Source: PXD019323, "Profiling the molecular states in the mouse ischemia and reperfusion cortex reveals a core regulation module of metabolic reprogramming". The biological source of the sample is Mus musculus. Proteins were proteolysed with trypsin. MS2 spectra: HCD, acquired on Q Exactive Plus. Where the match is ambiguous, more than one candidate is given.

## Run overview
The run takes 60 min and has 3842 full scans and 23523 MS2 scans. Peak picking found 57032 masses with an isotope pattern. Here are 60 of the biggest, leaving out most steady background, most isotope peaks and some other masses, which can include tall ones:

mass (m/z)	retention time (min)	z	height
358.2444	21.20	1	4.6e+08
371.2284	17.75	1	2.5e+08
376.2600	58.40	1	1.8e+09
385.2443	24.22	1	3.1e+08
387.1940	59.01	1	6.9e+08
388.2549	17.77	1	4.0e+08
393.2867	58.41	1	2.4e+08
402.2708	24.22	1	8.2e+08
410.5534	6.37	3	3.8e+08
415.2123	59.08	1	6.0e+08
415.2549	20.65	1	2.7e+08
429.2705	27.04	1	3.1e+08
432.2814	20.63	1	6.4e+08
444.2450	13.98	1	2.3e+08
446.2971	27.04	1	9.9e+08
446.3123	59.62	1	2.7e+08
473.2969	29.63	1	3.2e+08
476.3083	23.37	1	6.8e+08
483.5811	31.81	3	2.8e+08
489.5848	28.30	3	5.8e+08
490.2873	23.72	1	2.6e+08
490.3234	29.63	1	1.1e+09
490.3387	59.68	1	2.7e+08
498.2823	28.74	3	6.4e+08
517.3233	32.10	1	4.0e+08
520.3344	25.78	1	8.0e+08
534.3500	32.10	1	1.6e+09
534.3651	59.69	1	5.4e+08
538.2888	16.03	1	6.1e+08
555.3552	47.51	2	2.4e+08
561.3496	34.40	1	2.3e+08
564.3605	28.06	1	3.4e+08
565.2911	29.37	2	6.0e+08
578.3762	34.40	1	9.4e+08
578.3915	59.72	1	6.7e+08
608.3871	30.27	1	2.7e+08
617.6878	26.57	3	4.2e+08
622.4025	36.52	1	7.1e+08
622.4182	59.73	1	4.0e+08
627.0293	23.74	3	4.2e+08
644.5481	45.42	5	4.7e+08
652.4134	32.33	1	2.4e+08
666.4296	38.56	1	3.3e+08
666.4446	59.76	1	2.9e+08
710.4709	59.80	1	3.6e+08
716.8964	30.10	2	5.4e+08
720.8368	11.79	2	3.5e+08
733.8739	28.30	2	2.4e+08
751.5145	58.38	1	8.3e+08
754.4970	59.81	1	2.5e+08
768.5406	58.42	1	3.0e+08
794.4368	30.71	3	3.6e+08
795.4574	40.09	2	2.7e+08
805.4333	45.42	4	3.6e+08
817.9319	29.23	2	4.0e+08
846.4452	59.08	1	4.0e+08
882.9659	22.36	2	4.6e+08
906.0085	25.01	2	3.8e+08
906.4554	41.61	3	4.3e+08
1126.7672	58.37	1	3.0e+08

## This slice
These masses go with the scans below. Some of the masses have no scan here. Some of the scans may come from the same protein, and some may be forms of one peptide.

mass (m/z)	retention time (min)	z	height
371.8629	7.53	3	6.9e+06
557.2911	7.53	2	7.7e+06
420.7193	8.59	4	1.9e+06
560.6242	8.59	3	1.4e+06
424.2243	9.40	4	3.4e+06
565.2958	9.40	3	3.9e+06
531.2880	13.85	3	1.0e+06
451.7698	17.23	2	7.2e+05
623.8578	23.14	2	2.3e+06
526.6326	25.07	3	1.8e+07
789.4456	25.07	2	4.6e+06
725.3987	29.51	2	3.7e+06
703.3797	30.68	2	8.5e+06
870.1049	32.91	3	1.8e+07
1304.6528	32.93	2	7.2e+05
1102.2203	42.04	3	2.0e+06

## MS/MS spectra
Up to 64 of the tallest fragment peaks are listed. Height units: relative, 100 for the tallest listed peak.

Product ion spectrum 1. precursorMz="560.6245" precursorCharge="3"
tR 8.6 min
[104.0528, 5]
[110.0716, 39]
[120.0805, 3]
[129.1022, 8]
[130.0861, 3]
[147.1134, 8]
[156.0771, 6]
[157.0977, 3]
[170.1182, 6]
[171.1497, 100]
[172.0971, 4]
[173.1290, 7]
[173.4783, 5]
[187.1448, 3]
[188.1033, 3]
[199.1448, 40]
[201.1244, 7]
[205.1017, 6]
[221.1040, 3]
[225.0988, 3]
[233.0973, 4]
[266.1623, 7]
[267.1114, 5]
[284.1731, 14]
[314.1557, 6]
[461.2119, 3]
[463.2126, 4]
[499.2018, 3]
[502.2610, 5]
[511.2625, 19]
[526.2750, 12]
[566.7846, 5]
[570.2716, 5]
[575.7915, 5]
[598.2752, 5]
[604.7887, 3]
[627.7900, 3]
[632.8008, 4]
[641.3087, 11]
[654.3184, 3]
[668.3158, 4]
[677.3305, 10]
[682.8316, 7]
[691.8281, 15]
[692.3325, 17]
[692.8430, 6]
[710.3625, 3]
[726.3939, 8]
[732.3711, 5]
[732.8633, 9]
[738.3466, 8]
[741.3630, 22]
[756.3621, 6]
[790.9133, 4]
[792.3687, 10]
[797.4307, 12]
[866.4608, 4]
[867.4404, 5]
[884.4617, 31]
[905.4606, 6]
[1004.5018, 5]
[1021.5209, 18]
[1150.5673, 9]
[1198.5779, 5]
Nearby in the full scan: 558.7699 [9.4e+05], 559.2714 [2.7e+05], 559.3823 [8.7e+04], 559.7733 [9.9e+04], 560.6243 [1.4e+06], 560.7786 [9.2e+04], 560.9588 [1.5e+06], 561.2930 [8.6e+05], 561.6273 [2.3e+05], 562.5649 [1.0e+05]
Proposed peptides:
1) VVVTMEHSAK[Lactyl]GNAHK (prob. 90%)
Assignments: immonium M at 104.05 | immonium H at 110.07 | y(1)-H2O+ at 129.10 | y(1)-NH3+ at 130.09 | y(1)+ at 147.11 | a(2)+ at 171.15 | int VT-CO at 173.13 | b(2)+ at 199.14 | int VT at 201.12 | int TM-CO at 205.10 | int HS at 225.10 | int TM at 233.10 | y(2)-H2O+ at 266.16 | int EH at 267.11 | y(2)+ at 284.17 | int VTME at 461.21 | int TMEH at 499.20 | y(9)-H2O++ at 502.26 | y(9)++ at 511.26 | y(5)+ at 526.28 | y(10)-H2O++ at 566.78 | y(10)++ at 575.79 | y(11)-NH3++ at 632.80 | y(11)++ at 641.31 | b(12)-H2O++ at 654.32 | y(12)-H2O++ at 682.83 | y(12)++ at 691.83 | y(12)++ M+1 at 692.33 | y(6)+ at 726.39 | y(13)++ at 741.36 | y(7)+ at 797.43 | y(8)-H2O+ at 866.46 | y(8)-NH3+ at 867.44 | y(8)+ at 884.46 | y(9)-NH3+ at 1004.50 | y(9)+ at 1021.52 | y(10)+ at 1150.57

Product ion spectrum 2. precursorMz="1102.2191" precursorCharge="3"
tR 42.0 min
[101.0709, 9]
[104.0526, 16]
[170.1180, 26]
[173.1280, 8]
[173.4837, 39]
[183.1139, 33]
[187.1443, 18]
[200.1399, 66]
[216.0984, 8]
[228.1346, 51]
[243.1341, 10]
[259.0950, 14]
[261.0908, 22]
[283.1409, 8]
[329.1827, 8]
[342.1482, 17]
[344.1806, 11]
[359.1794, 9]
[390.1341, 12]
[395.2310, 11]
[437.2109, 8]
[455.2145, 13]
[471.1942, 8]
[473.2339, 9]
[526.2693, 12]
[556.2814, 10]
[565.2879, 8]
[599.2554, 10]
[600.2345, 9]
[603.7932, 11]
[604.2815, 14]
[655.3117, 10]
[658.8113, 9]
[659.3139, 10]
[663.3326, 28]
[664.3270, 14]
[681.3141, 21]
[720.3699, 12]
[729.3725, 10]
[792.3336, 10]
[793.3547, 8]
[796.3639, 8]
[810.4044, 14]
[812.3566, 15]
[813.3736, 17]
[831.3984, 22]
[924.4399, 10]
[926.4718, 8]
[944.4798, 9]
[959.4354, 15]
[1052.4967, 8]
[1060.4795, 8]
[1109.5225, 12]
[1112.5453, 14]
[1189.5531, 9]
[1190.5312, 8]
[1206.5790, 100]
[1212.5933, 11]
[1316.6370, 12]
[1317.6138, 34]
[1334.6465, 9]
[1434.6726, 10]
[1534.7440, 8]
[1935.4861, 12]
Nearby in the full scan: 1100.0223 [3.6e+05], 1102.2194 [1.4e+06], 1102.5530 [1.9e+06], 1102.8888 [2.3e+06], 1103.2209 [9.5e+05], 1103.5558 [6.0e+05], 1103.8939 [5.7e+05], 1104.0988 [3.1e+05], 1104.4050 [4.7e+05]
Proposed peptides:
1) QVMEEK[hydroxyisobutyryl]LNATNIELATVQPGQNFHMFTK (prob. 90%)
Assignments: a(1)+ at 101.07 | immonium M at 104.05 | a(2)+ at 200.14 | int TN at 216.10 | b(2)+ at 228.13 | int IE at 243.13 | int EE at 259.10 | int ME at 261.09 | int QPG at 283.14 | int TNI at 329.18 | b(3)-NH3+ at 342.15 | int EK[hydroxyisobutyryl] at 344.18 | b(3)+ at 359.18 | int MEE at 390.13 | y(3)+ at 395.23 | b(4)-NH3+ at 471.19 | y(4)+ at 526.27 | b(9)-H2O++ at 556.28 | b(9)++ at 565.29 | b(5)-H2O+ at 599.26 | b(5)-NH3+ at 600.23 | y(10)++ at 603.79 | y(11)-H2O++ at 658.81 | y(11)-NH3++ at 659.31 | y(5)+ at 663.33 | b(11)-NH3++ at 664.33 | int PGQNFH at 681.31 | b(12)-H2O++ at 720.37 | b(12)++ at 729.37 | y(6)-NH3+ at 793.35 | y(6)+ at 810.40 | b(6)-H2O+ at 813.37 | b(6)+ at 831.40 | y(7)+ at 924.44 | b(7)-H2O+ at 926.47 | b(7)+ at 944.48 | y(8)+ at 1052.50 | y(9)+ at 1109.52 | b(9)-NH3+ at 1112.55 | y(10)-NH3+ at 1189.55 | y(10)+ at 1206.58 | b(10)-H2O+ at 1212.59 | y(11)-H2O+ at 1316.64 | y(11)-NH3+ at 1317.61 | y(11)+ at 1334.65 | y(13)+ at 1534.74

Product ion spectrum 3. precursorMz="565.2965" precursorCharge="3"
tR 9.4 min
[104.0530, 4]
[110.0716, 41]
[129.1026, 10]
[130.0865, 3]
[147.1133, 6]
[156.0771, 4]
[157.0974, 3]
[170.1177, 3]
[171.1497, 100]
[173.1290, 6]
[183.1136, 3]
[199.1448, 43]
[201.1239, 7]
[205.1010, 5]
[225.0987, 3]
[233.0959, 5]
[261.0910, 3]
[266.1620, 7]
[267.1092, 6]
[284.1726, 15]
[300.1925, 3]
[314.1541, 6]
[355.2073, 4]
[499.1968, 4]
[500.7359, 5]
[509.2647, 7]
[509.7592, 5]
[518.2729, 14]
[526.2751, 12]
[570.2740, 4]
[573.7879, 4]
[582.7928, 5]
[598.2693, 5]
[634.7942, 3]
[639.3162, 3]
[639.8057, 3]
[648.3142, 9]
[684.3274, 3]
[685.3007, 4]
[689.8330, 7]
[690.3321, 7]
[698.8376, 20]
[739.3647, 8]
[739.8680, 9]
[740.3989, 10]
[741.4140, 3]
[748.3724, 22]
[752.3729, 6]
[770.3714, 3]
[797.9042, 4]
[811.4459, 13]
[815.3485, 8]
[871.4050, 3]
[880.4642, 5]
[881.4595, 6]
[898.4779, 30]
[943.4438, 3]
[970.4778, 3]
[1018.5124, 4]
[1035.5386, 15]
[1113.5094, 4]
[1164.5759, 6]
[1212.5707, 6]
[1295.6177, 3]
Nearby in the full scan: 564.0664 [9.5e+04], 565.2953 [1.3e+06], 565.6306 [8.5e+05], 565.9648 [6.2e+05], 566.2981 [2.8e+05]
Compared with scan 1, this peptide measures about 14.02 Da heavier. Recurring here: scan 1's b(2)+, y(1)+, y(2)+ and y(5)+. Moved by the same mass, divided by the ion's charge: scan 1's y(7)+ to 811.45, y(8)+ to 898.48, y(9)+ to 1035.54, y(9)++ to 518.27, y(10)+ to 1164.58.
Proposed peptides:
1) VVVTMEHSAK[hydroxyisobutyryl]GNAHK (prob. 90%)
Assignments: immonium M at 104.05 | immonium H at 110.07 | y(1)-H2O+ at 129.10 | y(1)-NH3+ at 130.09 | y(1)+ at 147.11 | a(2)+ at 171.15 | int VT-CO at 173.13 | int VT-H2O at 183.11 | b(2)+ at 199.14 | int VT at 201.12 | int TM-CO at 205.10 | int HS at 225.10 | int TM at 233.10 | int ME at 261.09 | y(2)-H2O+ at 266.16 | int EH at 267.11 | y(2)+ at 284.17 | int VVT at 300.19 | y(3)+ at 355.21 | int TMEH at 499.20 | y(9)-H2O++ at 509.26 | y(9)-NH3++ at 509.76 | y(9)++ at 518.27 | y(5)+ at 526.28 | y(10)-H2O++ at 573.79 | y(10)++ at 582.79 | y(11)-NH3++ at 639.81 | y(11)++ at 648.31 | y(12)-H2O++ at 689.83 | y(12)-H2O++ M+1 at 690.33 | y(12)++ at 698.84 | y(13)-H2O++ at 739.36 | y(13)-H2O++ M+1 at 739.87 | y(13)++ at 748.37 | y(14)++ at 797.90 | y(7)+ at 811.45 | y(8)-H2O+ at 880.46 | y(8)+ at 898.48 | y(9)-NH3+ at 1018.51 | y(9)+ at 1035.54 | y(10)+ at 1164.58 | y(11)+ at 1295.62

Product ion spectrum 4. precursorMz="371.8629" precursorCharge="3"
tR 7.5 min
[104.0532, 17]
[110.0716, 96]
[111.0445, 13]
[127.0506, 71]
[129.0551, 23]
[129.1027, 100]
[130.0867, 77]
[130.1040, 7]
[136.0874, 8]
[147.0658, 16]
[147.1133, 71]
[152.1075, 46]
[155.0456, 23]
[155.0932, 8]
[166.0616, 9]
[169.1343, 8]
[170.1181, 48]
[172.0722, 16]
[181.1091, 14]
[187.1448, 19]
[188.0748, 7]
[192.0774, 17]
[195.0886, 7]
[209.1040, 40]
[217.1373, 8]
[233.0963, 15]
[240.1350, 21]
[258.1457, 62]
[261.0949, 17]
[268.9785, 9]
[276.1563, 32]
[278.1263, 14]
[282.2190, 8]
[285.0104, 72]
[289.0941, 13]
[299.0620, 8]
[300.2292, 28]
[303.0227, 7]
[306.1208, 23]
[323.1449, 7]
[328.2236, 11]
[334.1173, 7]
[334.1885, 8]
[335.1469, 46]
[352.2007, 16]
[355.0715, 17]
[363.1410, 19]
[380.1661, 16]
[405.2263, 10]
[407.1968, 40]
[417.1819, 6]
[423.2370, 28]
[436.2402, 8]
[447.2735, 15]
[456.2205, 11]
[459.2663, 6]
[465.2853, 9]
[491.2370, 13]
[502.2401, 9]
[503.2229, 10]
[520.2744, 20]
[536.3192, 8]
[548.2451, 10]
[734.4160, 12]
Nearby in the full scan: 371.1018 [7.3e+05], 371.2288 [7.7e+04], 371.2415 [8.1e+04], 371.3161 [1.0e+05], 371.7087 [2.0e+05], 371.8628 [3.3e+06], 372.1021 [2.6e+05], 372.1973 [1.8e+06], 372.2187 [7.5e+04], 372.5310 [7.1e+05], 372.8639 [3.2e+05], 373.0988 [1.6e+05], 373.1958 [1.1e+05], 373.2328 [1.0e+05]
Proposed peptides:
1) GNAHK[hydroxyisobutyryl]IMEK (prob. 90%)
Assignments: immonium M at 104.05 | immonium H at 110.07 | y(1)-H2O+ at 129.10 | y(1)-NH3+ at 130.09 | y(1)+ at 147.11 | b(2)-NH3+ at 155.05 | b(2)+ at 172.07 | y(2)-H2O+ at 258.15 | y(2)+ at 276.16 | int NAH at 323.14 | b(4)-NH3+ at 363.14 | b(4)+ at 380.17 | y(3)+ at 407.20 | int AHK[hydroxyisobutyryl] at 423.24 | y(6)++ at 436.24 | int K[hydroxyisobutyryl]IM at 459.27 | int HK[hydroxyisobutyryl]I at 465.29 | int AHK[hydroxyisobutyryl]I at 536.32 | y(5)+ at 734.42

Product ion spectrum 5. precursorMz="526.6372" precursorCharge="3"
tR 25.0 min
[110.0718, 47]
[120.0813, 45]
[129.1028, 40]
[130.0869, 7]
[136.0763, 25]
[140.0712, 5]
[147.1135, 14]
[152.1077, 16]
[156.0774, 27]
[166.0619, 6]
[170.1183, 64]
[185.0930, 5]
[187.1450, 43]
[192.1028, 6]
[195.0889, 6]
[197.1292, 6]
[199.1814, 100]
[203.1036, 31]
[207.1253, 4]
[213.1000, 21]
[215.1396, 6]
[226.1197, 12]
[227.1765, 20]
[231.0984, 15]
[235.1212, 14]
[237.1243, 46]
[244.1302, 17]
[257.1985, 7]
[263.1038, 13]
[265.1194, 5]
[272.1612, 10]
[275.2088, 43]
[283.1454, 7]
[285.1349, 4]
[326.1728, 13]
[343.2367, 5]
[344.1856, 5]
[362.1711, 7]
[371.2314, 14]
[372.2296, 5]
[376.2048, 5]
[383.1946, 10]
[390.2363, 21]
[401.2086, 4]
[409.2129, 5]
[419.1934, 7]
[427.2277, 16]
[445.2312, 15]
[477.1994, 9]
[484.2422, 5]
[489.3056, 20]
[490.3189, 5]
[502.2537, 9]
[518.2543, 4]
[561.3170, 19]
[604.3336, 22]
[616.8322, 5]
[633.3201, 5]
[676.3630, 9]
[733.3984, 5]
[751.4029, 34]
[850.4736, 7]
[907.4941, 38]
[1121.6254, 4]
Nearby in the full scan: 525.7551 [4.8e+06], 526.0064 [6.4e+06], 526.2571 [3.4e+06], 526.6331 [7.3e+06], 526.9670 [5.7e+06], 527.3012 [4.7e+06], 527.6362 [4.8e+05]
Proposed peptides:
1) IITEK[hydroxyisobutyryl]GVFDVDKK (prob. 90%)
Assignments: immonium F at 120.08 | y(1)-H2O+ at 129.10 | y(1)-NH3+ at 130.09 | y(1)+ at 147.11 | a(2)+ at 199.18 | b(2)+ at 227.18 | y(2)-H2O+ at 257.20 | y(2)+ at 275.21 | int ITE-H2O at 326.17 | int ITE at 344.19 | int VFD at 362.17 | int K[hydroxyisobutyryl]GV at 371.23 | y(3)-H2O+ at 372.23 | y(6)++ at 376.20 | y(3)+ at 390.24 | int GVFD at 419.19 | int TEK[hydroxyisobutyryl] at 445.23 | int FDVD at 477.20 | y(4)+ at 489.31 | int TEK[hydroxyisobutyryl]G at 502.25 | y(9)++ at 561.32 | y(5)+ at 604.33 | y(10)-H2O++ at 616.83 | y(11)++ at 676.36 | y(6)-H2O+ at 733.40 | y(6)+ at 751.40 | y(7)+ at 850.47 | y(8)+ at 907.49 | y(9)+ at 1121.63

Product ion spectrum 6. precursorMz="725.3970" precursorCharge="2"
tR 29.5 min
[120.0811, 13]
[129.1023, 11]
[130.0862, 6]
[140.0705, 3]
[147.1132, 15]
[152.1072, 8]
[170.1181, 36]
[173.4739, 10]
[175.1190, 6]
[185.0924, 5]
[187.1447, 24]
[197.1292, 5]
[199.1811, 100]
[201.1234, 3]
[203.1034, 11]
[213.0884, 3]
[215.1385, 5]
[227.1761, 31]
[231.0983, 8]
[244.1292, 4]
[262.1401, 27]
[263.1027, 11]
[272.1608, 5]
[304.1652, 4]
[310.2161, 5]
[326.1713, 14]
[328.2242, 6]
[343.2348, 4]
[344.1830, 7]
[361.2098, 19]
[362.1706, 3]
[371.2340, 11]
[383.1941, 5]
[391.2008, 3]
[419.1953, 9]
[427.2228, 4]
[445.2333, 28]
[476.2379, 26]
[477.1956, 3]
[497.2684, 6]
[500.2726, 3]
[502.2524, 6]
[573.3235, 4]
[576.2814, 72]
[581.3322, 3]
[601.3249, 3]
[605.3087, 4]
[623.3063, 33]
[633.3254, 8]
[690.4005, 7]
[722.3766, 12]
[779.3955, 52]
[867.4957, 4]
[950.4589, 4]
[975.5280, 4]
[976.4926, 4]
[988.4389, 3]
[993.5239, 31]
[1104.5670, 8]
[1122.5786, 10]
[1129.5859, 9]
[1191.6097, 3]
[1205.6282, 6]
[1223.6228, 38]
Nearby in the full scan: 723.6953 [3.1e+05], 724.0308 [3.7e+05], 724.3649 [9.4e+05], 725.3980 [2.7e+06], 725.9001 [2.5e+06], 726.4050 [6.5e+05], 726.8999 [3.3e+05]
Against scan 5, the neutral mass is about 128.11 Da lighter. Shared peaks include scan 5's b(2)+ and y(1)+. Moved by the same mass, divided by the ion's charge: scan 5's y(6)+ to 623.31 (y(5)+ here), y(7)+ to 722.38 (y(6)+ here), y(8)+ to 779.40 (y(7)+ here), y(9)+ to 993.52 (y(8)+ here), y(9)++ to 497.27 (y(8)++ here).
Proposed peptides:
1) IITEK[hydroxyisobutyryl]GVFDVDK (prob. 90%)
Assignments: immonium F at 120.08 | y(1)-H2O+ at 129.10 | y(1)-NH3+ at 130.09 | y(1)+ at 147.11 | int IT-CO at 187.14 | int IT-H2O at 197.13 | a(2)+ at 199.18 | int TE-CO at 203.10 | int TE-H2O at 213.09 | int IT at 215.14 | b(2)+ at 227.18 | int TE at 231.10 | y(2)-H2O+ at 244.13 | y(2)+ at 262.14 | int FD at 263.10 | int K[hydroxyisobutyryl]G at 272.16 | int GVF at 304.17 | b(3)-H2O+ at 310.22 | b(3)+ at 328.22 | y(3)-NH3+ at 344.18 | y(3)+ at 361.21 | int VFD at 362.17 | int GVFD at 419.20 | int TEK[hydroxyisobutyryl]-H2O at 427.22 | int TEK[hydroxyisobutyryl] at 445.23 | y(4)+ at 476.24 | y(8)++ at 497.27 | int EK[hydroxyisobutyryl]GV at 500.27 | int TEK[hydroxyisobutyryl]G at 502.25 | y(5)+ at 623.31 | y(6)+ at 722.38 | y(7)+ at 779.40 | y(8)-H2O+ at 975.53 | y(8)+ at 993.52 | y(9)-H2O+ at 1104.57 | y(9)+ at 1122.58 | y(10)+ at 1223.62

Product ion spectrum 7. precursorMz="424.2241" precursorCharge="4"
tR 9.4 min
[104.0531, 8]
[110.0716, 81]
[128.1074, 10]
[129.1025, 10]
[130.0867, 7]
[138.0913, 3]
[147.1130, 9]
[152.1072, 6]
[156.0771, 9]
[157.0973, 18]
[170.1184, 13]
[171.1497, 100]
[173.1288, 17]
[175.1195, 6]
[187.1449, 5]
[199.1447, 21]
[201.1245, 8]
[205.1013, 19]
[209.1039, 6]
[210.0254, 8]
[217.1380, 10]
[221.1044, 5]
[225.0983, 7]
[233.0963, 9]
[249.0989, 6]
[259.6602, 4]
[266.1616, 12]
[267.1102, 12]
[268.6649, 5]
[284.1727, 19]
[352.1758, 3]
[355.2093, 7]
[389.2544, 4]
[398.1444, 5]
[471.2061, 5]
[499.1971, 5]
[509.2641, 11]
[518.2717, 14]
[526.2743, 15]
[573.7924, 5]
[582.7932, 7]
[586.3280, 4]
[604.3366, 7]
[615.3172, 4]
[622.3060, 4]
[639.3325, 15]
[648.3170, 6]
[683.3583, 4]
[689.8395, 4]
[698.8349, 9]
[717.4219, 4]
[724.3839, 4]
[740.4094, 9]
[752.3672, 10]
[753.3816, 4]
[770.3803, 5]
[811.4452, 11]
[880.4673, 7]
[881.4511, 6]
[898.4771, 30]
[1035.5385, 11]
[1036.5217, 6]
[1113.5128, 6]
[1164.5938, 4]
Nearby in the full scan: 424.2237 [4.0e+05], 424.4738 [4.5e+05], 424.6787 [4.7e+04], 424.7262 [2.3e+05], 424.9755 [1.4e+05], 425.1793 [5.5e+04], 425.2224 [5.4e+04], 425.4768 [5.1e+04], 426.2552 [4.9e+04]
Same neutral mass as scan 3, at another charge and at about the same time. The peaks in common include scan 3's y(5)+, y(7)+, y(8)+, y(9)+, y(9)++, y(10)++, y(11)++ and y(12)++.
Proposed peptides:
1) VVVTMEHSAK[hydroxyisobutyryl]GNAHK (prob. 90%)
Assignments: immonium M at 104.05 | immonium H at 110.07 | y(1)-H2O+ at 129.10 | y(1)-NH3+ at 130.09 | y(1)+ at 147.11 | a(2)+ at 171.15 | int VT-CO at 173.13 | b(2)+ at 199.14 | int VT at 201.12 | int TM-CO at 205.10 | int AH at 209.10 | int HS at 225.10 | int TM at 233.10 | int EH-H2O at 249.10 | y(2)-H2O+ at 266.16 | int EH at 267.11 | y(2)+ at 284.17 | y(3)+ at 355.21 | int TMEH at 499.20 | y(9)-H2O++ at 509.26 | y(9)++ at 518.27 | y(5)+ at 526.27 | y(10)-H2O++ at 573.79 | y(10)++ at 582.79 | y(11)++ at 648.32 | y(12)++ at 698.83 | y(6)+ at 740.41 | y(7)+ at 811.45 | y(8)-H2O+ at 880.47 | y(8)-NH3+ at 881.45 | y(8)+ at 898.48 | y(9)+ at 1035.54

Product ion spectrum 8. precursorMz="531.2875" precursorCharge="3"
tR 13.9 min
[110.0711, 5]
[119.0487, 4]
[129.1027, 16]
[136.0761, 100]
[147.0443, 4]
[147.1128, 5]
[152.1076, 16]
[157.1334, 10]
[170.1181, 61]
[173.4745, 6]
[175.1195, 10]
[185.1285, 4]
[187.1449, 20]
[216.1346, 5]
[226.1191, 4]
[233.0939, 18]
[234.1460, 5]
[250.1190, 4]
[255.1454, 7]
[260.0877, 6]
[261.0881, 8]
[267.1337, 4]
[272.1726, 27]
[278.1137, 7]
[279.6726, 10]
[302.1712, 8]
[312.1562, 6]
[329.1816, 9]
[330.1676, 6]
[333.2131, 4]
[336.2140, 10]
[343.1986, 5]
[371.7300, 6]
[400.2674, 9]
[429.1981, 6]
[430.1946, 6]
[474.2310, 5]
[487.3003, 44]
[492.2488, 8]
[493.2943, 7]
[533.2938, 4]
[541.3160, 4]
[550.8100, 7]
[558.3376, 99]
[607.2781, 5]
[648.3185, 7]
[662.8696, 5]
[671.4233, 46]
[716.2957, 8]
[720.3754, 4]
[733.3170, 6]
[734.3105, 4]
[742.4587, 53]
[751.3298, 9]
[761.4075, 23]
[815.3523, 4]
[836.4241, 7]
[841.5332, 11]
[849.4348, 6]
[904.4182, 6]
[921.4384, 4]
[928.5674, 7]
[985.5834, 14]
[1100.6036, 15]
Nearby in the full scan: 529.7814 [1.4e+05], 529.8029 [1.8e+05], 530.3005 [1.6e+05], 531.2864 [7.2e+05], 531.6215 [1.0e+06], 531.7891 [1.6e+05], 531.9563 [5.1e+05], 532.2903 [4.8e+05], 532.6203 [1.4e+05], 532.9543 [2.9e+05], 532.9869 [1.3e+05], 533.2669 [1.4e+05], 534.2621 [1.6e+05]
Proposed peptides:
1) YNK[hydroxyisobutyryl]DGSVAIASKPR (prob. 90%)
Assignments: immonium Y at 136.08 | int AI-CO at 157.13 | y(1)+ at 175.12 | int AI at 185.13 | int SK at 216.13 | a(2)+ at 250.12 | y(2)-NH3+ at 255.15 | int DGS at 260.09 | b(2)-NH3+ at 261.09 | y(2)+ at 272.17 | b(2)+ at 278.11 | y(5)++ at 279.67 | int K[hydroxyisobutyryl]D-CO at 302.17 | int NK[hydroxyisobutyryl] at 329.18 | int K[hydroxyisobutyryl]D at 330.17 | y(6)++ at 336.21 | int AIAS at 343.20 | y(7)++ at 371.73 | y(3)+ at 400.27 | b(3)-H2O+ at 474.23 | y(4)+ at 487.30 | b(3)+ at 492.25 | y(10)++ at 493.29 | y(5)-NH3+ at 541.32 | y(11)++ at 550.81 | y(5)+ at 558.34 | b(4)+ at 607.28 | y(6)+ at 671.42 | b(6)-H2O+ at 733.32 | b(6)-NH3+ at 734.31 | y(7)+ at 742.46 | b(6)+ at 751.33 | y(8)+ at 841.53 | b(8)-NH3+ at 904.42 | b(8)+ at 921.44 | y(9)+ at 928.57 | y(10)+ at 985.58 | y(11)+ at 1100.60

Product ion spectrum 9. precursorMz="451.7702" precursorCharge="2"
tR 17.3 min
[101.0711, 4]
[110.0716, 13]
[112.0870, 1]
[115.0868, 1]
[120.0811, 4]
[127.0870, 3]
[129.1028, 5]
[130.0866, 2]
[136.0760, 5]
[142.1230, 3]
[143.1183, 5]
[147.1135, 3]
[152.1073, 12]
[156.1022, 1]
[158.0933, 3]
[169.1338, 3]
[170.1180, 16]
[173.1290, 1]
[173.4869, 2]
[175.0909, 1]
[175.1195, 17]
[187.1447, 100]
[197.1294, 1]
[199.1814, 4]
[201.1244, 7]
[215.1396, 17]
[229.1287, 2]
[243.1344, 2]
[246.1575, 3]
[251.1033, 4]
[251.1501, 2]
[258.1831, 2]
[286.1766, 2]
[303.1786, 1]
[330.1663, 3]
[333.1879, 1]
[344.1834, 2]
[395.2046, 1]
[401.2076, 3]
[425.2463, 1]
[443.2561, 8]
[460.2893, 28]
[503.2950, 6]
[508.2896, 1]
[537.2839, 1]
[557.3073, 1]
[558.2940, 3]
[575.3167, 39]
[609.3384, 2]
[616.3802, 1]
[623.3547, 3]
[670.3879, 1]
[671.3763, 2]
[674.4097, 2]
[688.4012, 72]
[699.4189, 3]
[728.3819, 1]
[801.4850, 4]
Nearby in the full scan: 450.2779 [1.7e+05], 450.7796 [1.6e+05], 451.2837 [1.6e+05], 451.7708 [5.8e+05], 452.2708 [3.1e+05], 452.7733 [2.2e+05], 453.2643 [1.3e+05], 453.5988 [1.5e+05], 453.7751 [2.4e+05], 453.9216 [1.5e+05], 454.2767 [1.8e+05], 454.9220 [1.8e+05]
Proposed peptides:
1) TLIDK[hydroxyisobutyryl]AR (prob. 90%)
Assignments: immonium R-NH3 at 112.09 | y(1)-NH3+ at 158.09 | y(1)+ at 175.12 | a(2)+ at 187.14 | b(2)-H2O+ at 197.13 | b(2)+ at 215.14 | y(2)-NH3+ at 229.13 | y(2)+ at 246.16 | int K[hydroxyisobutyryl]A-CO at 258.18 | int K[hydroxyisobutyryl]A at 286.18 | int DK[hydroxyisobutyryl] at 330.17 | int DK[hydroxyisobutyryl]A at 401.21 | b(4)+ at 443.26 | y(3)+ at 460.29 | y(4)-H2O+ at 557.31 | y(4)-NH3+ at 558.29 | y(4)+ at 575.32 | y(5)-H2O+ at 670.39 | y(5)-NH3+ at 671.38 | y(5)+ at 688.40 | y(6)+ at 801.49

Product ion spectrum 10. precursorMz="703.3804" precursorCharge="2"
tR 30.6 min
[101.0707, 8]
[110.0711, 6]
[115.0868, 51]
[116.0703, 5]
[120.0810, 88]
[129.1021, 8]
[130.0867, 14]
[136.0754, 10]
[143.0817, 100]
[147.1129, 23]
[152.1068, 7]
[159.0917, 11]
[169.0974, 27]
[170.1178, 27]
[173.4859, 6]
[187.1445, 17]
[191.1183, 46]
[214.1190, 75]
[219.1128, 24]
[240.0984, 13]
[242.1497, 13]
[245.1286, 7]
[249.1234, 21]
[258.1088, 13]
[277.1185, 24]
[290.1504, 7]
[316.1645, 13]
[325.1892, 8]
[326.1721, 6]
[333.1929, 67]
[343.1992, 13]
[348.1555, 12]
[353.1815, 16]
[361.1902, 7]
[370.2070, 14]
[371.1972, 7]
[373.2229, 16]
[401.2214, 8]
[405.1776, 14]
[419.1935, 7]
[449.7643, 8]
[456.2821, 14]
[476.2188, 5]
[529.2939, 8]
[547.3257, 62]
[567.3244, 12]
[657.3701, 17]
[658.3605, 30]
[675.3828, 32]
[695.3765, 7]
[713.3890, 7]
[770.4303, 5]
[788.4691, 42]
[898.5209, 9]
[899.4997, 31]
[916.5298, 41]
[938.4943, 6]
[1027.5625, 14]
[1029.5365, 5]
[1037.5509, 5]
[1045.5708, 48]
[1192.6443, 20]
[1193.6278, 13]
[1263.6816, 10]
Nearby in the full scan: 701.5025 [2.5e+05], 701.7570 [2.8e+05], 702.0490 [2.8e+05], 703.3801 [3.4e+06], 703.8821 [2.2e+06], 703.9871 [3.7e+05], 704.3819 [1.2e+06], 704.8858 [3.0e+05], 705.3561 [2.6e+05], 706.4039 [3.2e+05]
Proposed peptides:
1) AAAFEQLQK[hydroxyisobutyryl]WK (prob. 90%)
Assignments: immonium Q at 101.07 | a(2)+ at 115.09 | immonium F at 120.08 | y(1)-H2O+ at 129.10 | y(1)-NH3+ at 130.09 | b(2)+ at 143.08 | y(1)+ at 147.11 | immonium W at 159.09 | int AF-CO at 191.12 | b(3)+ at 214.12 | int AF at 219.11 | int EQ-H2O at 240.10 | int QL at 242.15 | int FE-CO at 249.12 | int EQ at 258.11 | int FE at 277.12 | int AAF at 290.15 | y(2)-NH3+ at 316.16 | y(2)+ at 333.19 | int QK[hydroxyisobutyryl] at 343.20 | int AFE at 348.16 | b(4)+ at 361.19 | int QLQ at 370.21 | int K[hydroxyisobutyryl]W-CO at 373.22 | int K[hydroxyisobutyryl]W at 401.22 | int FEQ at 405.18 | int AAFE at 419.19 | int LQK[hydroxyisobutyryl] at 456.28 | int AFEQ at 476.22 | y(3)+ at 547.33 | y(4)-H2O+ at 657.37 | y(4)-NH3+ at 658.36 | y(4)+ at 675.38 | y(5)+ at 788.47 | y(6)-NH3+ at 899.50 | y(6)+ at 916.53 | y(7)-H2O+ at 1027.56 | y(7)+ at 1045.57 | y(8)+ at 1192.64 | y(9)+ at 1263.68

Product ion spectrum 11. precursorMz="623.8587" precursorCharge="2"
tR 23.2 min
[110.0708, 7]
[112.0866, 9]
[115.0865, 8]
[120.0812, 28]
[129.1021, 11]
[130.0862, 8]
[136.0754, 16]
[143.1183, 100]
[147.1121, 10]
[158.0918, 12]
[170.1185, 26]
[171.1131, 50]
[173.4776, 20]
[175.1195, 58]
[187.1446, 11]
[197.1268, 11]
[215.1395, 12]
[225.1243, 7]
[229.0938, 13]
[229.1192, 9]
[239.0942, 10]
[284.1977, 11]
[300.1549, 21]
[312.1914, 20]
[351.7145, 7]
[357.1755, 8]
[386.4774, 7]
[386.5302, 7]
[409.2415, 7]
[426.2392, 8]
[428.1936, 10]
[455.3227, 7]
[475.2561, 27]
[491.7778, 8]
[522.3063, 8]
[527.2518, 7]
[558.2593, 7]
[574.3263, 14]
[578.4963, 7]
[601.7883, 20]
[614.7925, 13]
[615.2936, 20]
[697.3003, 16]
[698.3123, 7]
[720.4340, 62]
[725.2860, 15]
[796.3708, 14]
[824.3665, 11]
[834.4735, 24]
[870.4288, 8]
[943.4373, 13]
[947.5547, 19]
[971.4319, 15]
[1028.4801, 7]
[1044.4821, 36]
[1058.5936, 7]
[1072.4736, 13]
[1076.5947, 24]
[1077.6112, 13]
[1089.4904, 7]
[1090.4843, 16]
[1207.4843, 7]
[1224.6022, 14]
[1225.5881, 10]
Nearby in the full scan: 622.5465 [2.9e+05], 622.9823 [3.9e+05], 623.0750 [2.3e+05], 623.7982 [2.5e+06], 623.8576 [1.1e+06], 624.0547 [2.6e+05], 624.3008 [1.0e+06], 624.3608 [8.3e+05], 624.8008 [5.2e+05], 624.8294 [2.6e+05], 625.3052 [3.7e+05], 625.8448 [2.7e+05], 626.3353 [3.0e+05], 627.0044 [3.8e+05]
Proposed peptides:
1) AVELNPK[hydroxyisobutyryl]YVK (prob. 90%)
Assignments: y(1)-H2O+ at 129.10 | y(1)-NH3+ at 130.09 | immonium Y at 136.08 | a(2)+ at 143.12 | y(1)+ at 147.11 | b(2)+ at 171.11 | b(3)+ at 300.15 | int ELN at 357.18 | y(3)+ at 409.24 | int PK[hydroxyisobutyryl]Y at 475.26 | int PK[hydroxyisobutyryl]YV at 574.33 | y(5)+ at 720.43 | y(6)+ at 834.47 | y(7)+ at 947.55 | y(8)-H2O+ at 1058.59 | y(8)+ at 1076.59

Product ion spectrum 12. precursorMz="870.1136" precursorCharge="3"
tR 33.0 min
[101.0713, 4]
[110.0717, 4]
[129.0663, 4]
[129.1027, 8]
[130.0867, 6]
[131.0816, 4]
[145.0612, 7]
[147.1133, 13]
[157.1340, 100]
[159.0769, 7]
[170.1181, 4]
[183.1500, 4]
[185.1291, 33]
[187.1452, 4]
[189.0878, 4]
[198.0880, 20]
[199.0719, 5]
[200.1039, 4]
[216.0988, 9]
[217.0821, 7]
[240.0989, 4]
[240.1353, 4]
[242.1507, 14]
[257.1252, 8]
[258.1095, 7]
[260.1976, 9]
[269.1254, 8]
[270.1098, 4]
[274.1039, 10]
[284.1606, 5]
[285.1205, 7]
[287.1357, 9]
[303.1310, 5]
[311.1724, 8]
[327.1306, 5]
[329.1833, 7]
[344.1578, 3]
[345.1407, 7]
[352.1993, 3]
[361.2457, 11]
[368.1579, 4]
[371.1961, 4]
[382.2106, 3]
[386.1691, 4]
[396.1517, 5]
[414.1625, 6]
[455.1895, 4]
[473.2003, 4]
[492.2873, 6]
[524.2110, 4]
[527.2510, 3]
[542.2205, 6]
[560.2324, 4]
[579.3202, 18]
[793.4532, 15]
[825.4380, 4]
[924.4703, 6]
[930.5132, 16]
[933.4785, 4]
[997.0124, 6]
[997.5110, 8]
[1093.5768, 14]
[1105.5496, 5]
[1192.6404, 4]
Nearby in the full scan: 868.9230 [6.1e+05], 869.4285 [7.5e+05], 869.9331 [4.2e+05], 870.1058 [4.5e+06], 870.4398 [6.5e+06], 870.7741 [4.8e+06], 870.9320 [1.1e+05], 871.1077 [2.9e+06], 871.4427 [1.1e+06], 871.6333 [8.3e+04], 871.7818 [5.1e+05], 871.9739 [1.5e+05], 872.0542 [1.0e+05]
Proposed peptides:
1) AIGSASEGAQSSLQEVYHK[hydroxyisobutyryl]SMTLK (prob. 90%)
Assignments: immonium Q at 101.07 | immonium H at 110.07 | int GA at 129.07 | y(1)-H2O+ at 129.10 | y(1)-NH3+ at 130.09 | int SA-CO at 131.08 | int GS at 145.06 | y(1)+ at 147.11 | a(2)+ at 157.13 | int SA at 159.08 | b(2)+ at 185.13 | int SE-CO at 189.09 | int QS-H2O at 198.09 | int SE-H2O at 199.07 | int AQ at 200.10 | int QS at 216.10 | int SE at 217.08 | int QE-H2O at 240.10 | b(3)+ at 242.15 | int GAQ at 257.13 | int QE at 258.11 | y(2)+ at 260.20 | int AQS-H2O at 269.13 | int SEG at 274.10 | int QSS-H2O at 285.12 | int AQS at 287.14 | int QSS at 303.13 | b(4)-H2O+ at 311.17 | b(4)+ at 329.18 | int GAQS at 344.16 | int ASEG at 345.14 | int HK[hydroxyisobutyryl] at 352.20 | y(3)+ at 361.25 | int LQE at 371.20 | b(5)-H2O+ at 382.21 | int EGAQ at 386.17 | y(4)+ at 492.29 | y(5)+ at 579.32 | y(6)+ at 793.45 | y(13)++ at 825.44 | y(15)-NH3++ at 924.47 | y(7)+ at 930.51 | y(17)++ at 997.01 | y(17)++ M+1 at 997.51 | y(8)+ at 1093.58 | y(9)+ at 1192.64

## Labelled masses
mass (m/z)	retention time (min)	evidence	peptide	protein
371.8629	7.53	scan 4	GNAHK[hydroxyisobutyryl]IMEK	Oxct1
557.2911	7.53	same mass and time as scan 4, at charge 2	GNAHK[hydroxyisobutyryl]IMEK	Oxct1
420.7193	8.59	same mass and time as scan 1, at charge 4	VVVTMEHSAK[Lactyl]GNAHK	Oxct1
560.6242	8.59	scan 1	VVVTMEHSAK[Lactyl]GNAHK	Oxct1
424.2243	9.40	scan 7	VVVTMEHSAK[hydroxyisobutyryl]GNAHK	Oxct1
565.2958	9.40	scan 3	VVVTMEHSAK[hydroxyisobutyryl]GNAHK	Oxct1
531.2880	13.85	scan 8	YNK[hydroxyisobutyryl]DGSVAIASKPR	Oxct1
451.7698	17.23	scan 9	TLIDK[hydroxyisobutyryl]AR	Psma5
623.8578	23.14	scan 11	AVELNPK[hydroxyisobutyryl]YVK	Tomm70
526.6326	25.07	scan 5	IITEK[hydroxyisobutyryl]GVFDVDKK	Oxct1
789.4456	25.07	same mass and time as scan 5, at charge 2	IITEK[hydroxyisobutyryl]GVFDVDKK	Oxct1
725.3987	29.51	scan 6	IITEK[hydroxyisobutyryl]GVFDVDK	Oxct1
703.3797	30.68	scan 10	AAAFEQLQK[hydroxyisobutyryl]WK	Tomm70
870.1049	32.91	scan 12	AIGSASEGAQSSLQEVYHK[hydroxyisobutyryl]SMTLK	Psma5
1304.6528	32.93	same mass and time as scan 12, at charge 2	AIGSASEGAQSSLQEVYHK[hydroxyisobutyryl]SMTLK	Psma5
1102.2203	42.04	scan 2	QVMEEK[hydroxyisobutyryl]LNATNIELATVQPGQNFHMFTK	Psma5

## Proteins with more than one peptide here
- Scans 1, 3, 4, 5, 6, 7 and 8: 5 peptides of Succinyl-CoA:3-ketoacid coenzyme A transferase 1, mitochondrial (Oxct1, Q9D0K2). These scans cover residues 174-187, 437-455 and 469-481 of its 520 residues.
- Scans 2, 9 and 12: 3 peptides of Proteasome subunit alpha type-5 (Psma5, Q9Z2U1). These scans cover residues 87-93, 169-192 and 204-231 of its 241 residues.
- Scans 10 and 11: 2 peptides of Mitochondrial import receptor subunit TOM70 (Tomm70, Q9CZW5). These scans cover residues 163-173 and 182-191 of its 611 residues.